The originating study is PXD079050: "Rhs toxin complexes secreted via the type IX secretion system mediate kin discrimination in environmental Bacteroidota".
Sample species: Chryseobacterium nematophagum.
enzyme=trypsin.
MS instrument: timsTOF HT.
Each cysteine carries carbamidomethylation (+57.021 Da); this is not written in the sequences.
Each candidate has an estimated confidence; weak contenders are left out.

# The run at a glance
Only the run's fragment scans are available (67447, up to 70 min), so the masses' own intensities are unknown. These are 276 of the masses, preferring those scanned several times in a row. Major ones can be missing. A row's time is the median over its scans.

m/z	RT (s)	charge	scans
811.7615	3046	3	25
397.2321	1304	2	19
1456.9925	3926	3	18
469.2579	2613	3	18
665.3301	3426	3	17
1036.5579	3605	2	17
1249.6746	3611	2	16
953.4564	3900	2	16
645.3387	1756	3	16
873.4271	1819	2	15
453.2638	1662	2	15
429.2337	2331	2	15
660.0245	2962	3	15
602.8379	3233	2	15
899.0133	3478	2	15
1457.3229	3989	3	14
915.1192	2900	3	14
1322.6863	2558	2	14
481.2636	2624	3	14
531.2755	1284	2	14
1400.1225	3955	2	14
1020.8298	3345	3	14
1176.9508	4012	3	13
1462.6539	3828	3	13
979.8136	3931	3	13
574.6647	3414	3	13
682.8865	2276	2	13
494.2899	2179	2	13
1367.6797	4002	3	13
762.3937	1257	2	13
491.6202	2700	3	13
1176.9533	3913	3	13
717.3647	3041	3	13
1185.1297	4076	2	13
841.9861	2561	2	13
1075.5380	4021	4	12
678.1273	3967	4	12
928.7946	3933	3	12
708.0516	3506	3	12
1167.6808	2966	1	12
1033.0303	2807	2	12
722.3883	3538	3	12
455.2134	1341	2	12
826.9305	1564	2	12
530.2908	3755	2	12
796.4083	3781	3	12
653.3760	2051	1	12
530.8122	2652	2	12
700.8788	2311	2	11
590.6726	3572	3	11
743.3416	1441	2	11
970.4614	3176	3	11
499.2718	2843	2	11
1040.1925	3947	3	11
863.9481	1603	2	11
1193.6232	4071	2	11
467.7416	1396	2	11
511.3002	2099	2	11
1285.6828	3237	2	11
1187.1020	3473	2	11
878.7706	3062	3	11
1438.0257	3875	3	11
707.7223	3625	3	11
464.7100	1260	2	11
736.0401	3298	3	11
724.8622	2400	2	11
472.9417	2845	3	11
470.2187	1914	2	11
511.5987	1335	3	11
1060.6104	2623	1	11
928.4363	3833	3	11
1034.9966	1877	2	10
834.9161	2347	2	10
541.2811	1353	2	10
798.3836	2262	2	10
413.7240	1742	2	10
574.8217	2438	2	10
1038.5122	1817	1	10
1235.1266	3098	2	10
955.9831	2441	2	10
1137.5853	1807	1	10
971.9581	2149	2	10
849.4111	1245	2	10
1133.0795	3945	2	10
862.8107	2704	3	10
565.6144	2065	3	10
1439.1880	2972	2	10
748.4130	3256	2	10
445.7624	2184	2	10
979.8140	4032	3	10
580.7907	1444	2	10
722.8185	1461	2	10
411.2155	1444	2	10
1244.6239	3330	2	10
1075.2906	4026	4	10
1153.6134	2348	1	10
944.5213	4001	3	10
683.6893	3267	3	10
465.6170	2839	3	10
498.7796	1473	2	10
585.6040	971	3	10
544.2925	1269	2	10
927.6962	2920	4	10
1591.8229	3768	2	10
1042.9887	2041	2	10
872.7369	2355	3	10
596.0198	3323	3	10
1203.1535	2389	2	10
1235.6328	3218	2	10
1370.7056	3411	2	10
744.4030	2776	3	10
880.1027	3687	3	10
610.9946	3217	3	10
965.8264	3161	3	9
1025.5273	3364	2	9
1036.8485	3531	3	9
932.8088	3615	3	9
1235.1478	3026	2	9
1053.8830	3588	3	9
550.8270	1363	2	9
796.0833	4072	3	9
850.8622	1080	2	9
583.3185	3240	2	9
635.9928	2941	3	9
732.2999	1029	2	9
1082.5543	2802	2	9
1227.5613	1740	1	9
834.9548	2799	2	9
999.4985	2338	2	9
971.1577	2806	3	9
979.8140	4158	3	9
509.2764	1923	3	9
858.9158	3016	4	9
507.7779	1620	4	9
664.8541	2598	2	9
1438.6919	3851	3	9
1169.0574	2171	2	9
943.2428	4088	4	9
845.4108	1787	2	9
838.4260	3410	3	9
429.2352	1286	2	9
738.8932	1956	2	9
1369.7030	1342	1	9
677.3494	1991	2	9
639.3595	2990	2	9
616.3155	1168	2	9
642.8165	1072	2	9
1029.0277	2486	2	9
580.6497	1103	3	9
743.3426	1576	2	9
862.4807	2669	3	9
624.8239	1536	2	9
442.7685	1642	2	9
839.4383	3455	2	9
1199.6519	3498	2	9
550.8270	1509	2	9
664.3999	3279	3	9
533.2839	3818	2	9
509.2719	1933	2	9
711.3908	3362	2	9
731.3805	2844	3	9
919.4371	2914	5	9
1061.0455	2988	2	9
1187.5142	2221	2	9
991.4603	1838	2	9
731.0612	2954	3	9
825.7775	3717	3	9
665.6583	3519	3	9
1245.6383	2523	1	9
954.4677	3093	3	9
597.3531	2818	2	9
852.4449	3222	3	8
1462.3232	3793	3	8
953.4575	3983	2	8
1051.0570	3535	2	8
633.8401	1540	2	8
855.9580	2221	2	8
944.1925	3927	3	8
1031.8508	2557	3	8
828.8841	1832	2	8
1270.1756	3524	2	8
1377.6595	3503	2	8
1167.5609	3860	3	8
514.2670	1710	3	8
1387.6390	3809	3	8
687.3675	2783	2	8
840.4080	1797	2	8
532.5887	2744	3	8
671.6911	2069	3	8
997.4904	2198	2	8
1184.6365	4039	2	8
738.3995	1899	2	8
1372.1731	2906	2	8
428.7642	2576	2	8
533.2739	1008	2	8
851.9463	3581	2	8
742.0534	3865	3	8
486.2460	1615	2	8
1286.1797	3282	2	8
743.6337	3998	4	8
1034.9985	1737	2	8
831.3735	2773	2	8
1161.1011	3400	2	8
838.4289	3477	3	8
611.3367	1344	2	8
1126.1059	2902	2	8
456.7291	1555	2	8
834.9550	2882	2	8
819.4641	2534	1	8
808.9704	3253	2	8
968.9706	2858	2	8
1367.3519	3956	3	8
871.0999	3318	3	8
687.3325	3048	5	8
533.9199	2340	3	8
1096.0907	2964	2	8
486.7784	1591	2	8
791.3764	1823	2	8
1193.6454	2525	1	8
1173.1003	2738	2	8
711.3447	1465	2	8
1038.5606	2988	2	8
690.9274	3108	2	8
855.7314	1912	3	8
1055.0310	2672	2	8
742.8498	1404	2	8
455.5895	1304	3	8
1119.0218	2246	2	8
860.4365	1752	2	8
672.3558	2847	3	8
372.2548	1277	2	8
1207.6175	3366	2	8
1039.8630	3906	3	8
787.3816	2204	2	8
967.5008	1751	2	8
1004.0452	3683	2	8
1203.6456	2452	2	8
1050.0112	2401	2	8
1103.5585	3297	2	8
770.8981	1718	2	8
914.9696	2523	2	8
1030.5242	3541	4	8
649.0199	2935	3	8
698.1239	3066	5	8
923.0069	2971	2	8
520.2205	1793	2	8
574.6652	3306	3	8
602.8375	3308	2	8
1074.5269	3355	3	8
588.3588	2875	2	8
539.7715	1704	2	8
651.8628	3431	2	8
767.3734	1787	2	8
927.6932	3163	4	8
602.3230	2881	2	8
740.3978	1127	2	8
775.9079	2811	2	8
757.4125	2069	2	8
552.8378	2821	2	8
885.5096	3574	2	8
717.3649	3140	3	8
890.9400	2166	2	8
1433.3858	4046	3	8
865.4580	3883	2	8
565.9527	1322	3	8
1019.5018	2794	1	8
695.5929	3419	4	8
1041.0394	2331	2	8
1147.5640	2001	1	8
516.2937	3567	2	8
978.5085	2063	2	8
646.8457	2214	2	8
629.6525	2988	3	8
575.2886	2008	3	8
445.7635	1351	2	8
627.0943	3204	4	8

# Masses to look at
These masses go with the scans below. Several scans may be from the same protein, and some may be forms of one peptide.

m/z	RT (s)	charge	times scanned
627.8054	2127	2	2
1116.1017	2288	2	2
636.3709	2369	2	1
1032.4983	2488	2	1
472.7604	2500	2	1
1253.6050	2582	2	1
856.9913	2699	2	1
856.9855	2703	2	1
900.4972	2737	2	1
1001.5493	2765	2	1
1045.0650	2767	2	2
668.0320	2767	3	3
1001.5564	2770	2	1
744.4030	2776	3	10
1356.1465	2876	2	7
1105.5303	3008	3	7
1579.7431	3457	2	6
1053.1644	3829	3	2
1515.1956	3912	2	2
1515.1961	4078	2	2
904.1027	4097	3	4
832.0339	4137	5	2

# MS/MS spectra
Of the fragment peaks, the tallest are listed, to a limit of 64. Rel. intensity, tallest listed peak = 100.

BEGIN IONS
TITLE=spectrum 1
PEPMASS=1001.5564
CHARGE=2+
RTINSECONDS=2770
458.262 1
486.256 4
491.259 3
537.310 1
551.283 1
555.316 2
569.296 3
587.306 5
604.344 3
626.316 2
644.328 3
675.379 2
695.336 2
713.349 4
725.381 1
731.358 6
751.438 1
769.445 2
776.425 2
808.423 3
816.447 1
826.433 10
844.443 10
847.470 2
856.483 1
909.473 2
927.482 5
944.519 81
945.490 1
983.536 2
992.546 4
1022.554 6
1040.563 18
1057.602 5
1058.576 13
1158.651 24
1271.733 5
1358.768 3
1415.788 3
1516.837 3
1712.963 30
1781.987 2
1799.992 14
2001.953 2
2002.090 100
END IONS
Identified fragments: 491.259: y5, 604.344: y6, 675.379: y7, 776.425: y8, 847.470: y9, 944.519: y10, 1057.602: y11, 1158.651: y12, 1271.733: y13, 1358.768: y14, 1415.788: y15, 1516.837: y16, 1712.963: y18, 1799.992: y19, 486.256: b5, 587.306: b6, 644.328: b7, 731.358: b8, 844.443: b9, 945.490: b10, 1058.576: b11, 1781.987: y19-H2O, 569.296: b6-H2O, 626.316: b7-H2O, 713.349: b8-H2O, 826.433: b9-H2O, 927.482: b10-H2O, 1040.563: b11-H2O, 458.262: a5, 816.447: a9, 992.546: p-H2O 2+, 2002.090: p, 555.316: int PVTGSI
Match: TTSPVTGSITIPATALSGATR (almost certain)

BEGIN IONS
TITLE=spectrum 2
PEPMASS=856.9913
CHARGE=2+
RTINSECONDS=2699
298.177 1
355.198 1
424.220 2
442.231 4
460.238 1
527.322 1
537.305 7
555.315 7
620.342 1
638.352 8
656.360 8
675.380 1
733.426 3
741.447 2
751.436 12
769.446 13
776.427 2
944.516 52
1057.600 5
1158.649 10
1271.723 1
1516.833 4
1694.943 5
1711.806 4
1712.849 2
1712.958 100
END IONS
Against scan 1, this peptide measures about 289.13 Da lighter. Recurring here: scan 1's y7, y8, y10, y11, y12, y13 and y16. Shifted by that mass: scan 1's b6 to 298.177 (b3 here), b7 to 355.198 (b4 here), b8 to 442.231 (b5 here), b9 to 555.315 (b6 here), b10 to 656.360 (b7 here).
Identified fragments: 675.380: y7, 776.427: y8, 944.516: y10, 1057.600: y11, 1158.649: y12, 1271.723: y13, 1516.833: y16, 298.177: b3, 355.198: b4, 442.231: b5, 555.315: b6, 656.360: b7, 769.446: b8, 424.220: b5-H2O, 537.305: b6-H2O, 638.352: b7-H2O, 751.436: b8-H2O, 527.322: a6, 741.447: a8, 1712.958: p
Match: PVTGSITIPATALSGATR (almost certain)

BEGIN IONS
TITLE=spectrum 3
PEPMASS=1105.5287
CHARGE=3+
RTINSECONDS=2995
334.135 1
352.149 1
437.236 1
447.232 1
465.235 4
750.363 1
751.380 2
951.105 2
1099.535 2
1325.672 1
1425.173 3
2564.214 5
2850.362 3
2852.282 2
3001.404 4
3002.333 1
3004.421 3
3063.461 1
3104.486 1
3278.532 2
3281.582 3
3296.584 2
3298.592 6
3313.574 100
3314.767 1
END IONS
Identified fragments: 2564.214: y23, 1425.173: y26 2+, 3063.461: y28, 352.149: b3, 465.235: b4, 750.363: b7, 334.135: b3-H2O, 437.236: a4, 3313.574: p
Match: YSTLPTSPCGTFTYGQVEDYTINIASSGKR via the M+1 peak (about even)

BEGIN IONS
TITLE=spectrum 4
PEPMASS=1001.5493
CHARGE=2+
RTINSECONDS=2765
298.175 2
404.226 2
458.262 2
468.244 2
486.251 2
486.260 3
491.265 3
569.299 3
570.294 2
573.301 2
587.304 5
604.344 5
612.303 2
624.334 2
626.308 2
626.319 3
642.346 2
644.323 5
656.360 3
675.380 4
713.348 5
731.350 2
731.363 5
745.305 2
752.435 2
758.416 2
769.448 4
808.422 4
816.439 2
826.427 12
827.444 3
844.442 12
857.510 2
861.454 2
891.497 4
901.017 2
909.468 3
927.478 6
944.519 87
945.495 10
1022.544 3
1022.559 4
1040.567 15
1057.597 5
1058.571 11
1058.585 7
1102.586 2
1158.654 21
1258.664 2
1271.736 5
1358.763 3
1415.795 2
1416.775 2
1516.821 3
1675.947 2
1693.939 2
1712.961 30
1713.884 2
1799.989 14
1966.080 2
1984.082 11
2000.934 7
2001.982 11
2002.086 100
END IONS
Same precursor as scan 1 and at about the same time. The peaks in common include scan 1's y11, y12, y13, y14, y15, y16, y18 and y19.
Identified fragments: 404.226: y4, 491.265: y5, 604.344: y6, 675.380: y7, 944.519: y10, 1057.597: y11, 1158.654: y12, 1271.736: y13, 1358.763: y14, 1415.795: y15, 1516.821: y16, 1712.961: y18, 1799.989: y19, 486.260: b5, 587.304: b6, 644.323: b7, 731.363: b8, 844.442: b9, 945.495: b10, 1058.571: b11, 758.416: y8-H2O, 891.497: y19-H2O 2+, 468.244: b5-H2O, 569.299: b6-H2O, 626.319: b7-H2O, 713.348: b8-H2O, 826.427: b9-H2O, 927.478: b10-H2O, 1040.567: b11-H2O, 458.262: a5, 2002.086: p, 298.175: int PVT
Match: TTSPVTGSITIPATALSGATR (almost certain)

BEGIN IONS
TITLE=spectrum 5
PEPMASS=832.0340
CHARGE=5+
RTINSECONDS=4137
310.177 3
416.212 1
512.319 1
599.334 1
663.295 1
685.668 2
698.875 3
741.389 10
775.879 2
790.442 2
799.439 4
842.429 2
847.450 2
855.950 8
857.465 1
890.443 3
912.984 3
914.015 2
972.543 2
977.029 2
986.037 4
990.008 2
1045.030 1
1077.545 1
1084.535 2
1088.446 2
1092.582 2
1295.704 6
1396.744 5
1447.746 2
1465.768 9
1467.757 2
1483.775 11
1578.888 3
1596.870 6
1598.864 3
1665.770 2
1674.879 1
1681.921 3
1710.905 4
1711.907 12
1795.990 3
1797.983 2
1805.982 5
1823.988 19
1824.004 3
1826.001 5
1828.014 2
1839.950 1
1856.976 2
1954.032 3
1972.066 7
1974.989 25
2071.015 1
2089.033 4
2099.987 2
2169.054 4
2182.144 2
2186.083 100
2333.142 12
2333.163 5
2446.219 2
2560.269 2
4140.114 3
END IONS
Identified fragments: 310.177: y2, 1088.446: y9, 775.879: y13 2+, 1665.770: y14, 1974.989: y17, 2089.033: y18, 1045.030: y18 2+, 2186.083: y19, 2333.142: y20, 2446.219: y21, 2560.269: y22, 512.319: b4, 741.389: b6, 842.429: b7, 1295.704: b11, 1396.744: b12, 698.875: b12 2+, 1483.775: b13, 1596.870: b14, 1710.905: b15, 855.950: b15 2+, 1823.988: b16, 986.037: b17 2+, 2182.144: b19, 2071.015: y18-H2O, 2169.054: y19-NH3, 1084.535: y19-H2O 2+, 1465.768: b13-H2O, 847.450: b15-NH3 2+, 1805.982: b16-H2O, 1954.032: b17-NH3, 977.029: b17-H2O 2+, 1795.990: a16, 416.212: int TSIN
Match: ERLINDTKDPITSINLFPNPVIDILHVTNMTSEDYK (highly likely)

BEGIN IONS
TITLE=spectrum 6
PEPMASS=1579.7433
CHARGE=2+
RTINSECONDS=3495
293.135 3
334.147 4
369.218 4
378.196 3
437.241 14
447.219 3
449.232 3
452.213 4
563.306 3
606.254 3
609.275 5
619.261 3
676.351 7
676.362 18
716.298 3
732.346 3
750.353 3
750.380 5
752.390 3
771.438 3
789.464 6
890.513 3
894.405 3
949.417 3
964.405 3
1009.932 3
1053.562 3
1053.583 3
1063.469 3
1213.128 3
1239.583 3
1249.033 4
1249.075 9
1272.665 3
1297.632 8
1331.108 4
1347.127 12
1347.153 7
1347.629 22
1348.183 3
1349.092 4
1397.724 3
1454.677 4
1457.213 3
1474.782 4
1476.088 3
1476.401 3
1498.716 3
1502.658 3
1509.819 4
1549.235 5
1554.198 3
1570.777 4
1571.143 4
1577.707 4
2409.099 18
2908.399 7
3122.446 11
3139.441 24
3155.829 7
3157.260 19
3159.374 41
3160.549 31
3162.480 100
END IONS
Identified fragments: 378.196: y4, 449.232: y5, 676.362: y7, 1053.562: y10, 1297.632: y12, 2409.099: y22, 1347.629: y25 2+, 2908.399: y27, 1454.677: y27 2+, 750.380: b7, 771.438: y8-H2O, 1239.583: y23-H2O 2+, 447.219: b4-H2O, 732.346: b7-H2O
Match: YSTLPTSPCGTFTYGQ[+0.9840]VEDYTINIASSGK (about even) or YSTLPTSPCGTFTYGQVEDYTINIASSGK via the M+1 peak (less likely)
Either deamidation, or the instrument picked a heavier isotope.

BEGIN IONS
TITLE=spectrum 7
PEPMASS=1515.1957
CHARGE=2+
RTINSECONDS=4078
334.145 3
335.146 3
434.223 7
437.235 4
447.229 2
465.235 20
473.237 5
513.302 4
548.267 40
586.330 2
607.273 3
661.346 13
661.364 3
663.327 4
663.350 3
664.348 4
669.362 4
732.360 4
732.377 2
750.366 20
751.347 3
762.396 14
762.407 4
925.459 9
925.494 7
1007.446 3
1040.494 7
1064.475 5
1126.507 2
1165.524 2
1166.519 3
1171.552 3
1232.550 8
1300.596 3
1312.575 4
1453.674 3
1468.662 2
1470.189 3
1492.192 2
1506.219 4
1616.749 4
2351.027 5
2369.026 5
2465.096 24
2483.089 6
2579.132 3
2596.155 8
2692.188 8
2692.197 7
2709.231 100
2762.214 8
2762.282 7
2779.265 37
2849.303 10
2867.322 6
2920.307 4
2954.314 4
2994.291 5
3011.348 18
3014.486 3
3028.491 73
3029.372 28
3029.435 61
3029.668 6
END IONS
Identified fragments: 434.223: y5, 548.267: y6, 661.346: y7, 762.396: y8, 925.459: y9, 1040.494: y10, 1453.674: y14, 1616.749: y15, 2779.265: y26, 465.235: b4, 663.327: b6, 750.366: b7, 1007.446: b9, 1064.475: b10, 1165.524: b11, 1312.575: b12, 2369.026: b21, 2596.155: b23, 2709.231: b24, 2867.322: b26, 2954.314: b27, 334.145: b3-H2O, 447.229: b4-H2O, 732.360: b7-H2O, 2351.027: b21-H2O, 2465.096: b22-NH3, 2579.132: b23-NH3, 2692.197: b24-NH3, 2762.282: b25-H2O, 2849.303: b26-H2O, 437.235: a4, 3029.372: p, 1166.519: b11 isotope
Match: YSTLPTSPCGTFTYGQVEDYTINIASSG (almost certain)

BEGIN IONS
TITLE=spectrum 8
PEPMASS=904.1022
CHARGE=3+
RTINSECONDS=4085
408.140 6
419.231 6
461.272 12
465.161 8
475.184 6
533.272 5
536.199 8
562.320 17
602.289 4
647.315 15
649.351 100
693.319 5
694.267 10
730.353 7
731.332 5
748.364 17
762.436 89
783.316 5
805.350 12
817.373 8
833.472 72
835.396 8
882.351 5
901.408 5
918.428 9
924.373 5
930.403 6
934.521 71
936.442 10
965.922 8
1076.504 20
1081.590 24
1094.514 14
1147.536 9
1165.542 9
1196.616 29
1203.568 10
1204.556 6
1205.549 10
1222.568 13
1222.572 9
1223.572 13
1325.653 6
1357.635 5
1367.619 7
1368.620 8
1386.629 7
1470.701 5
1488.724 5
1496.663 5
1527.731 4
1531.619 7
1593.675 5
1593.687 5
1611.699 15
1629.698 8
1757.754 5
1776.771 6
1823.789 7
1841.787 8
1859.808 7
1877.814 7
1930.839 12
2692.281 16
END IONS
Identified fragments: 461.272: y4, 562.320: y5, 649.351: y6, 762.436: y7, 833.472: y8, 934.521: y9, 1081.590: y10, 1196.616: y11, 1325.653: y12, 1488.724: y13, 419.231: b4, 533.272: b5, 647.315: b6, 748.364: b7, 835.396: b8, 936.442: b9, 1094.514: b11, 1165.542: b12, 1222.568: b13, 1629.698: b16, 1776.771: b17, 1877.814: b18, 1470.701: y13-H2O, 1527.731: y14-H2O, 730.353: b7-H2O, 731.332: b7-NH3, 918.428: b9-H2O, 1076.504: b11-H2O, 1147.536: b12-H2O, 1204.556: b13-H2O, 1205.549: b13-NH3, 1367.619: b14-H2O, 1496.663: b15-H2O, 1611.699: b16-H2O, 1859.808: b18-H2O, 1930.839: b19-H2O, 408.140: int YED, 465.161: int GYED, 1223.572: b13 isotope, 1368.620: b14-H2O isotope
Match: FGTINNTSTGTAGYEDFTAISTNVTK (almost certain)

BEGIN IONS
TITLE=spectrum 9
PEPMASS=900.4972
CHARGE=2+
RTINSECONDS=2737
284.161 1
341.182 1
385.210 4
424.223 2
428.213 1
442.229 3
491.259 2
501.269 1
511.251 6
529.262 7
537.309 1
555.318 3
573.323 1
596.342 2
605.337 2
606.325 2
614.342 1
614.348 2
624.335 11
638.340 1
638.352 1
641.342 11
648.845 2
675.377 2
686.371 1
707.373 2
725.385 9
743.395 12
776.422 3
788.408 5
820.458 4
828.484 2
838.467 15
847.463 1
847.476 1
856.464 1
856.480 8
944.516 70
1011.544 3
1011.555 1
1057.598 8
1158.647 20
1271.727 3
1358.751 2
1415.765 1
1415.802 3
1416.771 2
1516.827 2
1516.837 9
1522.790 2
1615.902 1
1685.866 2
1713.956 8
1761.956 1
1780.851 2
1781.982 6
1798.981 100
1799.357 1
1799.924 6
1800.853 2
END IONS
Compared with scan 2, the neutral mass is about 87.01 Da heavier. Shared peaks include that scan's y7, y8, y10, y11, y12, y13 and y16.
Identified fragments: 491.259: y5, 675.377: y7, 776.422: y8, 847.463: y9, 944.516: y10, 1057.598: y11, 1158.647: y12, 1271.727: y13, 1358.751: y14, 1415.802: y15, 1516.837: y16, 1615.902: y17, 284.161: b3, 385.210: b4, 442.229: b5, 529.262: b6, 743.395: b8, 856.480: b9, 424.223: b5-H2O, 511.251: b6-H2O, 624.335: b7-H2O, 725.385: b8-H2O, 838.467: b9-H2O, 501.269: a6, 828.484: a9, 341.182: int PATA, 555.318: int PVTGSI
Match: SPVTGSITIPATALSGATR (almost certain)

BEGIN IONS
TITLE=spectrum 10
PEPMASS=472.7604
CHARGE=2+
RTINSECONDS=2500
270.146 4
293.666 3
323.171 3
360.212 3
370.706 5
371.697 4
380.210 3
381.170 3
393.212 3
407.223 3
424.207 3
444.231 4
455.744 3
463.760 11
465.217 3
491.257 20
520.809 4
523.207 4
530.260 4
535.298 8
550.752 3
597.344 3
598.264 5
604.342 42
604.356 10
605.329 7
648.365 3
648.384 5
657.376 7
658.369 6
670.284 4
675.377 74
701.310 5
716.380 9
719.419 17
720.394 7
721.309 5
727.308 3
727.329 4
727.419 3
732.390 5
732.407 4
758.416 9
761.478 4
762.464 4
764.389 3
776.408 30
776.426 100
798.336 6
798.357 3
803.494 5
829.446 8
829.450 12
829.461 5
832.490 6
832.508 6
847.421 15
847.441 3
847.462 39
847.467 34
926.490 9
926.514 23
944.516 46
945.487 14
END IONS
Relative to scan 9, the neutral mass is about 855.47 Da lighter. The peaks in common include that scan's y5, y7, y8 and y9.
Identified fragments: 491.257: y5, 604.342: y6, 675.377: y7, 776.426: y8, 847.462: y9, 270.146: b3, 293.666: y6-H2O 2+, 758.416: y8-H2O, 829.450: y9-H2O, 323.171: b4-H2O, 463.760: p-H2O 2+, 944.516: p
Match: PATALSGATR (almost certain)

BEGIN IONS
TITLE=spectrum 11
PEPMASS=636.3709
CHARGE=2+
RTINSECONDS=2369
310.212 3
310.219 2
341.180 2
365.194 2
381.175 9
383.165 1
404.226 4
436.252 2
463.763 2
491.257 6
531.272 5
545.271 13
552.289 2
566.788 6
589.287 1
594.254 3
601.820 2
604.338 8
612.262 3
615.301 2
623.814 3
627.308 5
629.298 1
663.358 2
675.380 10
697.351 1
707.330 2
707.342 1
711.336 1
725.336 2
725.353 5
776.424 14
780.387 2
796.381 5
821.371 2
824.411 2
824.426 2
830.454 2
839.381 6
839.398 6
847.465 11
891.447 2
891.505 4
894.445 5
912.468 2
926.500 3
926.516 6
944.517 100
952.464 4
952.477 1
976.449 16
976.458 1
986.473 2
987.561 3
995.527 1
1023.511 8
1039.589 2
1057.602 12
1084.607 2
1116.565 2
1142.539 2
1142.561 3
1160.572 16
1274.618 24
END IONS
Relative to scan 10, the neutral mass is about 327.22 Da heavier. Shared peaks include that scan's y5, y6, y7, y8 and y9.
Identified fragments: 404.226: y4, 491.257: y5, 604.338: y6, 675.380: y7, 776.424: y8, 847.465: y9, 944.517: y10, 1057.602: y11, 926.500: y10-H2O, 1039.589: y11-H2O, 310.212: b3-H2O, 341.180: int PATA
Match: ITIPATALSGATR (almost certain)

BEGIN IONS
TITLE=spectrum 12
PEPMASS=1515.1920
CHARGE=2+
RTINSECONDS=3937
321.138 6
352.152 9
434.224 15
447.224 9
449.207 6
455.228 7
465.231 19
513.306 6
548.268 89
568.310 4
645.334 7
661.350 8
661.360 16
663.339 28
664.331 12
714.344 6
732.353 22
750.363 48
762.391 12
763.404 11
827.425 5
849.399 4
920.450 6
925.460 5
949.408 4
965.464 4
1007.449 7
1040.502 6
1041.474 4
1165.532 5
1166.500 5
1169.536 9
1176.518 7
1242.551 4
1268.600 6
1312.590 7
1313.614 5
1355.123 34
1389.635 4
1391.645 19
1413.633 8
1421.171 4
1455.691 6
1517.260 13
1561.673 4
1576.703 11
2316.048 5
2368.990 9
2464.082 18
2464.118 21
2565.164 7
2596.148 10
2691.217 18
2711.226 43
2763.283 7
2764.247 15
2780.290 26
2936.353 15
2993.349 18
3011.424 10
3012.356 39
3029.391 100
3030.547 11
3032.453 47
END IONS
Same precursor as scan 7, but 2 min earlier. Shared peaks include that scan's b21, b23, y5, y6, y7, y8, y9 and y10.
Identified fragments: 321.138: y4, 434.224: y5, 548.268: y6, 661.350: y7, 762.391: y8, 925.460: y9, 1040.502: y10, 1169.536: y11, 1268.600: y12, 2565.164: y24, 352.152: b3, 465.231: b4, 663.339: b6, 750.363: b7, 1007.449: b9, 1165.532: b11, 1312.590: b12, 1413.633: b13, 1576.703: b14, 2368.990: b21, 2596.148: b23, 2780.290: b25, 447.224: b4-H2O, 645.334: b6-H2O, 732.353: b7-H2O, 2464.118: b22-H2O, 2691.217: b24-H2O, 2763.283: b25-NH3, 2936.353: b27-H2O
Match: YSTLPTSPCGTFTYGQVEDYTINIASSG (almost certain)

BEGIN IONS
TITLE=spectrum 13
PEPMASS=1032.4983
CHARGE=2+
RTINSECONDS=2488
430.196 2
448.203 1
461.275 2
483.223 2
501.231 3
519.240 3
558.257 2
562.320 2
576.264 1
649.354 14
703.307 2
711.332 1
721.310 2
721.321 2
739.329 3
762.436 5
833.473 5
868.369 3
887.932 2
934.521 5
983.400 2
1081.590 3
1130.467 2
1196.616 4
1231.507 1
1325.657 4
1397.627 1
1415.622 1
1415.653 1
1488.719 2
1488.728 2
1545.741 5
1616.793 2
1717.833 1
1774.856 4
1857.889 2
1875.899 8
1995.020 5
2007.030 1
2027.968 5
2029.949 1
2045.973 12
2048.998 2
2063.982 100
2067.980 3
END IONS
Against scan 8, this peptide measures about 646.30 Da lighter. Shared peaks include scan 8's y6, y7, y8, y9, y10, y11, y12 and y13. Moved by the same mass: scan 8's b11 to 448.203 (b5 here), b12 to 519.240 (b6 here), b13 to 576.264 (b7 here), b16 to 983.400 (b10 here), b17 to 1130.467 (b11 here).
Identified fragments: 461.275: y4, 562.320: y5, 649.354: y6, 762.436: y7, 833.473: y8, 934.521: y9, 1081.590: y10, 1196.616: y11, 1325.657: y12, 1488.719: y13, 1545.741: y14, 1616.793: y15, 1717.833: y16, 1774.856: y17, 887.932: y17 2+, 1875.899: y18, 448.203: b5, 519.240: b6, 576.264: b7, 739.329: b8, 868.369: b9, 983.400: b10, 1130.467: b11, 1231.507: b12, 1415.622: b14, 1857.889: y18-H2O, 430.196: b5-H2O, 501.231: b6-H2O, 558.257: b7-H2O, 721.310: b8-H2O, 1397.627: b14-H2O, 711.332: a8, 2063.982: p
Match: TSTGTAGYEDFTAISTNVTK (almost certain)

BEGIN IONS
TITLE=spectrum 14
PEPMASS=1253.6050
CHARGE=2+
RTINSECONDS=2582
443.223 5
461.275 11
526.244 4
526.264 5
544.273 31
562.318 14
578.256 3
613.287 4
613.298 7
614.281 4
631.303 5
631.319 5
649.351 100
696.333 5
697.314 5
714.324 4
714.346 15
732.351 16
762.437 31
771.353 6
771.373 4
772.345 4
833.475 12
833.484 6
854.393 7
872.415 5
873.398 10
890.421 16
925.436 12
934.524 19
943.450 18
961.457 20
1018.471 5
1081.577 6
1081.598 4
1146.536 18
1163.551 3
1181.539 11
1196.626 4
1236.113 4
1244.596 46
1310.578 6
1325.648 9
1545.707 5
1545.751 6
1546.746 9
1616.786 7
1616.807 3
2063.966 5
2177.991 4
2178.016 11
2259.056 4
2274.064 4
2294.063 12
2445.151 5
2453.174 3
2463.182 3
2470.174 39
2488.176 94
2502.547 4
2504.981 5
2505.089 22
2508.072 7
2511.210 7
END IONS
Compared with scan 8, the neutral mass is about 204.09 Da lighter. Shared peaks include that scan's y5, y6, y7, y8, y9, y10, y11 and y12. Shifted by that mass: scan 8's b6 to 443.223 (b4 here), b7 to 544.273 (b5 here), b8 to 631.303 (b6 here), b9 to 732.351 (b7 here), b11 to 890.421 (b9 here).
Identified fragments: 461.275: y4, 562.318: y5, 649.351: y6, 762.437: y7, 833.475: y8, 934.524: y9, 1081.598: y10, 1196.626: y11, 1325.648: y12, 1545.751: y14, 1616.786: y15, 2063.966: y20, 2178.016: y21, 1146.536: y22 2+, 443.223: b4, 544.273: b5, 631.303: b6, 732.351: b7, 890.421: b9, 961.457: b10, 1018.471: b11, 1181.539: b12, 1310.578: b13, 2259.056: b22, 2274.064: y22-H2O, 526.264: b5-H2O, 613.298: b6-H2O, 614.281: b6-NH3, 714.346: b7-H2O, 771.353: b8-H2O, 772.345: b8-NH3, 872.415: b9-H2O, 873.398: b9-NH3, 943.450: b10-H2O, 1163.551: b12-H2O, 1244.596: p-H2O 2+, 1546.746: y14 isotope
Match: TINNTSTGTAGYEDFTAISTNVTK (almost certain)

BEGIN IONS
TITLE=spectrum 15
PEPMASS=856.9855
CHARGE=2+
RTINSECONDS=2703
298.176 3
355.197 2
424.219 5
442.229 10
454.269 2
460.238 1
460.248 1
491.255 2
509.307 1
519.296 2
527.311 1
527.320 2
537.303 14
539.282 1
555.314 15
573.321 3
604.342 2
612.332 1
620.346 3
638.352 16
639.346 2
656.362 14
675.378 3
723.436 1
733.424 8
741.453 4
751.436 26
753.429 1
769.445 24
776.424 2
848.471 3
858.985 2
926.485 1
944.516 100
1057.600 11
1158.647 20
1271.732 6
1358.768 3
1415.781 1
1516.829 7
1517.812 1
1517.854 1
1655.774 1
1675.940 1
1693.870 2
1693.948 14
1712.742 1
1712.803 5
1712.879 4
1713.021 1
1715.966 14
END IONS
The same precursor as scan 2 and at about the same time. The peaks in common include that scan's b8, y7, y8, y10, y11, y12, y13 and y16.
Identified fragments: 491.255: y5, 604.342: y6, 675.378: y7, 776.424: y8, 944.516: y10, 1057.600: y11, 1158.647: y12, 1271.732: y13, 1358.768: y14, 1415.781: y15, 1516.829: y16, 298.176: b3, 355.197: b4, 442.229: b5, 555.314: b6, 656.362: b7, 769.445: b8, 424.219: b5-H2O, 537.303: b6-H2O, 638.352: b7-H2O, 751.436: b8-H2O, 527.320: a6, 741.453: a8, 848.471: p-NH3 2+, 454.269: int PATAL
Match: PVTGSITIPATALSGATR (almost certain)

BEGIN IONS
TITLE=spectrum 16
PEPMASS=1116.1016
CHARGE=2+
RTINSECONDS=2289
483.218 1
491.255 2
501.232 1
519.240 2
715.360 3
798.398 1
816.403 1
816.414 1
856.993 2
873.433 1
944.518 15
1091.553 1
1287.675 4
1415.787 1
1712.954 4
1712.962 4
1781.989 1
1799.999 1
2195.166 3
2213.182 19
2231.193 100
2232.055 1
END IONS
Relative to scan 1, this peptide measures about 229.09 Da heavier. Recurring here: that scan's y5, y10, y15, y18 and y19. Moved by the same mass: scan 1's b5 to 715.360 (b8 here), b6 to 816.414 (b9 here), b7 to 873.433 (b10 here), b11 to 1287.675 (b14 here).
Identified fragments: 491.255: y5, 944.518: y10, 1415.787: y15, 1712.954: y18, 856.993: y18 2+, 1799.999: y19, 519.240: b6, 715.360: b8, 816.414: b9, 873.433: b10, 1287.675: b14, 1781.989: y19-H2O, 501.232: b6-H2O, 798.398: b9-H2O, 2231.193: p
Match: AASTTSPVTGSITIPATALSGATR (highly likely)

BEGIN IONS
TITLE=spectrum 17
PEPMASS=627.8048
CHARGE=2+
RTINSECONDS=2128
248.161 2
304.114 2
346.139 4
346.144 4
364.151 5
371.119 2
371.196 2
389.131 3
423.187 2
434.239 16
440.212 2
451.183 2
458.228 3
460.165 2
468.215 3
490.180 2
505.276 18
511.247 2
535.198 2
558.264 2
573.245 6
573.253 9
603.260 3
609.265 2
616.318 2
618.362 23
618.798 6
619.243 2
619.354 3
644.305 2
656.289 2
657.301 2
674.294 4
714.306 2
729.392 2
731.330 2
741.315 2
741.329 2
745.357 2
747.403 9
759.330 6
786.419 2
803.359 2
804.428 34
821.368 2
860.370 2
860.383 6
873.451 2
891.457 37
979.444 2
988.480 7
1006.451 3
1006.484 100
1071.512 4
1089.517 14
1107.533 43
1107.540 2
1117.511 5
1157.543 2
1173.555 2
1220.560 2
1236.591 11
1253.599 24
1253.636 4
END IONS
Identified fragments: 248.161: y2, 434.239: y3, 505.276: y4, 618.362: y5, 747.403: y6, 804.428: y7, 891.457: y8, 1006.484: y9, 1107.533: y10, 364.151: b3, 451.183: b4, 821.368: b8, 729.392: y6-H2O, 786.419: y7-H2O, 873.451: y8-H2O, 988.480: y9-H2O, 1089.517: y10-H2O, 346.139: b3-H2O, 803.359: b8-H2O, 423.187: a4, 618.798: p-H2O 2+, 304.114: int TDS, 371.196: int GELA, 389.131: int DSGE
Match: FTDSGELAWTK (almost certain)

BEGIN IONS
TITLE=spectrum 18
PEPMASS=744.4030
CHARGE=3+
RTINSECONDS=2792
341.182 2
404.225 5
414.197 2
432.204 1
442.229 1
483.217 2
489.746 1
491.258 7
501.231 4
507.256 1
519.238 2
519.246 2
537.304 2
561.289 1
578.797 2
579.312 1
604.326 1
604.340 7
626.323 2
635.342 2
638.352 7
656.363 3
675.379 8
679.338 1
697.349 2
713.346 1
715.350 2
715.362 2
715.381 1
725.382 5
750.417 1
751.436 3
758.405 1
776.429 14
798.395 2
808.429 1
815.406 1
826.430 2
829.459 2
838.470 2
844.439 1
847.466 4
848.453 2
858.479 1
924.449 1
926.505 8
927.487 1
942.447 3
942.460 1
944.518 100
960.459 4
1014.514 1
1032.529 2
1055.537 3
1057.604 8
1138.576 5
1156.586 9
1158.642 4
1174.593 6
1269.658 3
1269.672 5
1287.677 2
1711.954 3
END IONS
The same neutral mass as scan 16, in a different charge state, but 8 min later. The peaks in common include scan 16's b6, b8, b14, y5 and y10.
Identified fragments: 404.225: y4, 491.258: y5, 604.340: y6, 675.379: y7, 776.429: y8, 847.466: y9, 944.518: y10, 1057.604: y11, 1158.642: y12, 432.204: b5, 519.238: b6, 715.362: b8, 960.459: b11, 1174.593: b13, 1287.677: b14, 758.405: y8-H2O, 829.459: y9-H2O, 926.505: y10-H2O, 927.487: y10-NH3, 750.417: y16-NH3 2+, 414.197: b5-H2O, 501.231: b6-H2O, 697.349: b8-H2O, 798.395: b9-H2O, 942.447: b11-H2O, 1055.537: b12-H2O, 1156.586: b13-H2O, 1269.672: b14-H2O, 341.182: int PATA, 442.229: int PVTGS
Match: AASTTSPVTGSITIPATALSGATR (almost certain)

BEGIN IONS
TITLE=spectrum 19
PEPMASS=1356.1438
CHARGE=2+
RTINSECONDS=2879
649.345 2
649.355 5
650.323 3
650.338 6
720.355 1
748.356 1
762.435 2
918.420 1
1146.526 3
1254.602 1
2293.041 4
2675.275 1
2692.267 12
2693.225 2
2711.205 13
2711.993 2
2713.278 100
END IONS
Identified fragments: 649.355: y6, 762.435: y7, 1146.526: y22 2+, 748.356: b7, 918.420: b9-H2O
Match: FGTINNTSTGTAGYEDFTAISTNVTK via the M+1 peak (less likely)

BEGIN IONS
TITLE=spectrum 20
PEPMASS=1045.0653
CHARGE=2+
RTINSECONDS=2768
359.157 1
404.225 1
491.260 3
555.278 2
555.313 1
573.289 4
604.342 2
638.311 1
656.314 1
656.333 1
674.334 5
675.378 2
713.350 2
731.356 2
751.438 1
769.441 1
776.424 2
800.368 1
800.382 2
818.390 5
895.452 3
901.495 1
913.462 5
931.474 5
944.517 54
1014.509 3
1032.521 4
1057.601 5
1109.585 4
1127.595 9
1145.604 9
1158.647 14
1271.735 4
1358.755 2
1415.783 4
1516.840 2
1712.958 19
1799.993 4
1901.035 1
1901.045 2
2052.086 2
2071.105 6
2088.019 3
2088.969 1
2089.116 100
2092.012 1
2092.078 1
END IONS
Relative to scan 1, this peptide measures about 87.02 Da heavier. Shared peaks include scan 1's y11, y12, y13, y14, y15, y16, y18 and y19. Shifted by that mass: scan 1's b6 to 674.334 (b7 here), b7 to 731.356 (b8 here), b8 to 818.390 (b9 here), b9 to 931.474 (b10 here), b10 to 1032.521 (b11 here).
Identified fragments: 404.225: y4, 491.260: y5, 604.342: y6, 675.378: y7, 776.424: y8, 944.517: y10, 1057.601: y11, 1158.647: y12, 1271.735: y13, 1358.755: y14, 1415.783: y15, 1516.840: y16, 1712.958: y18, 1799.993: y19, 1901.035: y20, 573.289: b6, 674.334: b7, 731.356: b8, 818.390: b9, 931.474: b10, 1032.521: b11, 1145.604: b12, 359.157: b4-H2O, 555.278: b6-H2O, 656.333: b7-H2O, 713.350: b8-H2O, 800.382: b9-H2O, 913.462: b10-H2O, 1014.509: b11-H2O, 1127.595: b12-H2O, 2089.116: p, 555.313: int PVTGSI
Match: STTSPVTGSITIPATALSGATR (almost certain)

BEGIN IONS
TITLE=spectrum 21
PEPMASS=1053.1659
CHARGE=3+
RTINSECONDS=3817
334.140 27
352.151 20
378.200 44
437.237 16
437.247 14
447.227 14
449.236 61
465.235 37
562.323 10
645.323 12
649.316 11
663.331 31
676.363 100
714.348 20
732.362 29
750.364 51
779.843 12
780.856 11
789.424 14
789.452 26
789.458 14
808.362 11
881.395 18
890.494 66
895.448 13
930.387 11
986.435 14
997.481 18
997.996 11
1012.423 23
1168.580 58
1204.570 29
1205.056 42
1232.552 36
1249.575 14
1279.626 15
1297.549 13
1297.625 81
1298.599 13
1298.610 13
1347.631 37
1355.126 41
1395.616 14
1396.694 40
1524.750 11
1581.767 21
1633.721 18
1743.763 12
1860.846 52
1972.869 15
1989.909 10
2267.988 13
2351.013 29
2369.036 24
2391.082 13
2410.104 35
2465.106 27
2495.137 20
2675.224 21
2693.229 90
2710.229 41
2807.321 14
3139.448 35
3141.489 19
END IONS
Against scan 7, the neutral mass is about 128.10 Da heavier. The peaks in common include scan 7's b4, b6, b7 and b21. Shifted by that mass: scan 7's y5 to 562.323 (y6 here), y6 to 676.363 (y7 here), y7 to 789.452 (y8 here), y8 to 890.494 (y9 here), y10 to 1168.580 (y11 here).
Identified fragments: 378.200: y4, 449.236: y5, 562.323: y6, 676.363: y7, 789.452: y8, 890.494: y9, 1168.580: y11, 1297.625: y12, 649.316: y12 2+, 1396.694: y13, 1524.750: y14, 1581.767: y15, 1204.570: y22 2+, 2495.137: y23, 1298.599: y24 2+, 2693.229: y25, 352.151: b3, 465.235: b4, 663.331: b6, 750.364: b7, 1633.721: b15, 1860.846: b17, 1989.909: b18, 2267.988: b20, 2369.036: b21, 437.237: y9-NH3 2+, 1279.626: y12-H2O, 2391.082: y22-NH3, 2675.224: y25-H2O, 334.140: b3-H2O, 447.227: b4-H2O, 645.323: b6-H2O, 732.362: b7-H2O, 1395.616: b13-H2O, 1743.763: b16-H2O, 1972.869: b18-NH3, 2351.013: b21-H2O, 2465.106: b22-NH3
Match: YSTLPTSPCGTFTYGQVEDYTINIASSGK (almost certain)

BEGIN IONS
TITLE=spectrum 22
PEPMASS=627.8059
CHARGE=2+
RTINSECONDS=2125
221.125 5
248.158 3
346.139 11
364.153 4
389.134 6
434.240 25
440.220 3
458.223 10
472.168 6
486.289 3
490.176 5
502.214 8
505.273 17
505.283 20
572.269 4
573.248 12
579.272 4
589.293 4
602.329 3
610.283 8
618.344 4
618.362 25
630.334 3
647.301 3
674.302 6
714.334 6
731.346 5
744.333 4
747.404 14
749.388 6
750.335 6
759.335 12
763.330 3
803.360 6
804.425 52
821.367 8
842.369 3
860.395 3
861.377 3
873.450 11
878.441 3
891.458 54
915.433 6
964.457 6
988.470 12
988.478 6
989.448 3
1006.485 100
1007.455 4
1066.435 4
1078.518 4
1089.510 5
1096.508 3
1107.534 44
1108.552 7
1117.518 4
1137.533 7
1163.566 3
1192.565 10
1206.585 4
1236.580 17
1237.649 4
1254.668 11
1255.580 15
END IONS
The same precursor as scan 17 and at about the same time. The peaks in common include that scan's y3, y4, y5, y6, y7, y8, y9 and y10.
Identified fragments: 248.158: y2, 434.240: y3, 505.273: y4, 618.362: y5, 747.404: y6, 804.425: y7, 891.458: y8, 1006.485: y9, 1107.534: y10, 364.153: b3, 750.335: b7, 821.367: b8, 1007.455: b9, 873.450: y8-H2O, 988.470: y9-H2O, 346.139: b3-H2O, 803.360: b8-H2O, 389.134: int DSGE
Match: FTDSGELAWTK (almost certain)

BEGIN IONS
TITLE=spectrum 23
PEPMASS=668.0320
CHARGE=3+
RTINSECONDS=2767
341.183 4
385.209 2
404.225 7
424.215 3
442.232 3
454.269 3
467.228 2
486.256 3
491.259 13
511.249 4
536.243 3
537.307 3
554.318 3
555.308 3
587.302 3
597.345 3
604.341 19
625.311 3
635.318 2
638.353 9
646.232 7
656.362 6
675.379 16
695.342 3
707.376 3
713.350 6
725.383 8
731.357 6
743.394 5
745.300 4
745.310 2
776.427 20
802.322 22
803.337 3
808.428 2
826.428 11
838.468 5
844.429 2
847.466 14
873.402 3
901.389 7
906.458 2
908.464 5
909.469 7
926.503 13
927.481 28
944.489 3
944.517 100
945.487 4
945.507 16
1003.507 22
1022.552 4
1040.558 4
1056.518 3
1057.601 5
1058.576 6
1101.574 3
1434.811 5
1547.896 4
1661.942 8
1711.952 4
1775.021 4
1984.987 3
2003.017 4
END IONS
Same neutral mass as scan 4, in a different charge state and at about the same time. Shared peaks include scan 4's b10, b11, y4, y5, y6, y7, y10 and y11.
Identified fragments: 404.225: y4, 491.259: y5, 604.341: y6, 675.379: y7, 776.427: y8, 847.466: y9, 944.517: y10, 1057.601: y11, 486.256: b5, 587.302: b6, 731.357: b8, 945.487: b10, 1058.576: b11, 926.503: y10-H2O, 713.350: b8-H2O, 826.428: b9-H2O, 927.481: b10-H2O, 1040.558: b11-H2O, 341.183: int PATA, 385.209: int TSPV, 442.232: int PVTGS, 454.269: int PATAL
Match: TTSPVTGSITIPATALSGATR (almost certain)

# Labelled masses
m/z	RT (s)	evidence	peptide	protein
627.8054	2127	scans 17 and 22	FTDSGELAWTK	T9SS C-terminal target domain-containing protein (A0A3M7LD22)
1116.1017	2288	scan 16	AASTTSPVTGSITIPATALSGATR	T9SS C-terminal target domain-containing protein (A0A3M7LD22)
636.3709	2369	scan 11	ITIPATALSGATR	T9SS C-terminal target domain-containing protein (A0A3M7LD22)
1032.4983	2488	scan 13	TSTGTAGYEDFTAISTNVTK	T9SS C-terminal target domain-containing protein (A0A3M7LD22)
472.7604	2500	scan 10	PATALSGATR	T9SS C-terminal target domain-containing protein (A0A3M7LD22)
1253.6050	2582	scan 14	TINNTSTGTAGYEDFTAISTNVTK	T9SS C-terminal target domain-containing protein (A0A3M7LD22)
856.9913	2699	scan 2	PVTGSITIPATALSGATR	T9SS C-terminal target domain-containing protein (A0A3M7LD22)
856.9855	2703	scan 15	PVTGSITIPATALSGATR	T9SS C-terminal target domain-containing protein (A0A3M7LD22)
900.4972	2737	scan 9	SPVTGSITIPATALSGATR	T9SS C-terminal target domain-containing protein (A0A3M7LD22)
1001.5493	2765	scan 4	TTSPVTGSITIPATALSGATR	T9SS C-terminal target domain-containing protein (A0A3M7LD22)
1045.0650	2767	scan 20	STTSPVTGSITIPATALSGATR	T9SS C-terminal target domain-containing protein (A0A3M7LD22)
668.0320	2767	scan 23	TTSPVTGSITIPATALSGATR	T9SS C-terminal target domain-containing protein (A0A3M7LD22)
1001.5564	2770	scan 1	TTSPVTGSITIPATALSGATR	T9SS C-terminal target domain-containing protein (A0A3M7LD22)
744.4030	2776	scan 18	AASTTSPVTGSITIPATALSGATR	T9SS C-terminal target domain-containing protein (A0A3M7LD22)
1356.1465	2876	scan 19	FGTINNTSTGTAGYEDFTAISTNVTK via the M+1 peak (only a guess)	T9SS C-terminal target domain-containing protein (A0A3M7LD22), if the peptide is right
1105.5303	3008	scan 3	YSTLPTSPCGTFTYGQVEDYTINIASSGKR via the M+1 peak (uncertain)	T9SS C-terminal target domain-containing protein (A0A3M7LD22), if the peptide is right
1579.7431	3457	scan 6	YSTLPTSPCGTFTYGQ[+0.9840]VEDYTINIASSGK (uncertain)	T9SS C-terminal target domain-containing protein (A0A3M7LD22), if the peptide is right
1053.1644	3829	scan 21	YSTLPTSPCGTFTYGQVEDYTINIASSGK	T9SS C-terminal target domain-containing protein (A0A3M7LD22)
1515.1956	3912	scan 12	YSTLPTSPCGTFTYGQVEDYTINIASSG	T9SS C-terminal target domain-containing protein (A0A3M7LD22)
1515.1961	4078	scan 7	YSTLPTSPCGTFTYGQVEDYTINIASSG	T9SS C-terminal target domain-containing protein (A0A3M7LD22)
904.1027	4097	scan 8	FGTINNTSTGTAGYEDFTAISTNVTK	T9SS C-terminal target domain-containing protein (A0A3M7LD22)
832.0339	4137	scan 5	ERLINDTKDPITSINLFPNPVIDILHVTNMTSEDYK	T9SS C-terminal target domain-containing protein (A0A3M7LD22)

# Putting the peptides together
- Scans 1, 2, 4, 5, 7, 8, 9, 10, 11, 12, 13, 14, 15, 16, 17, 18, 20, 21, 22 and 23: 14 peptides of T9SS C-terminal target domain-containing protein (D1632_11050, A0A3M7LD22). These scans cover residues 768-793, 826-860, 867-895 and 897-932 of its 975 residues. Scans 3, 6 and 19 may belong here too.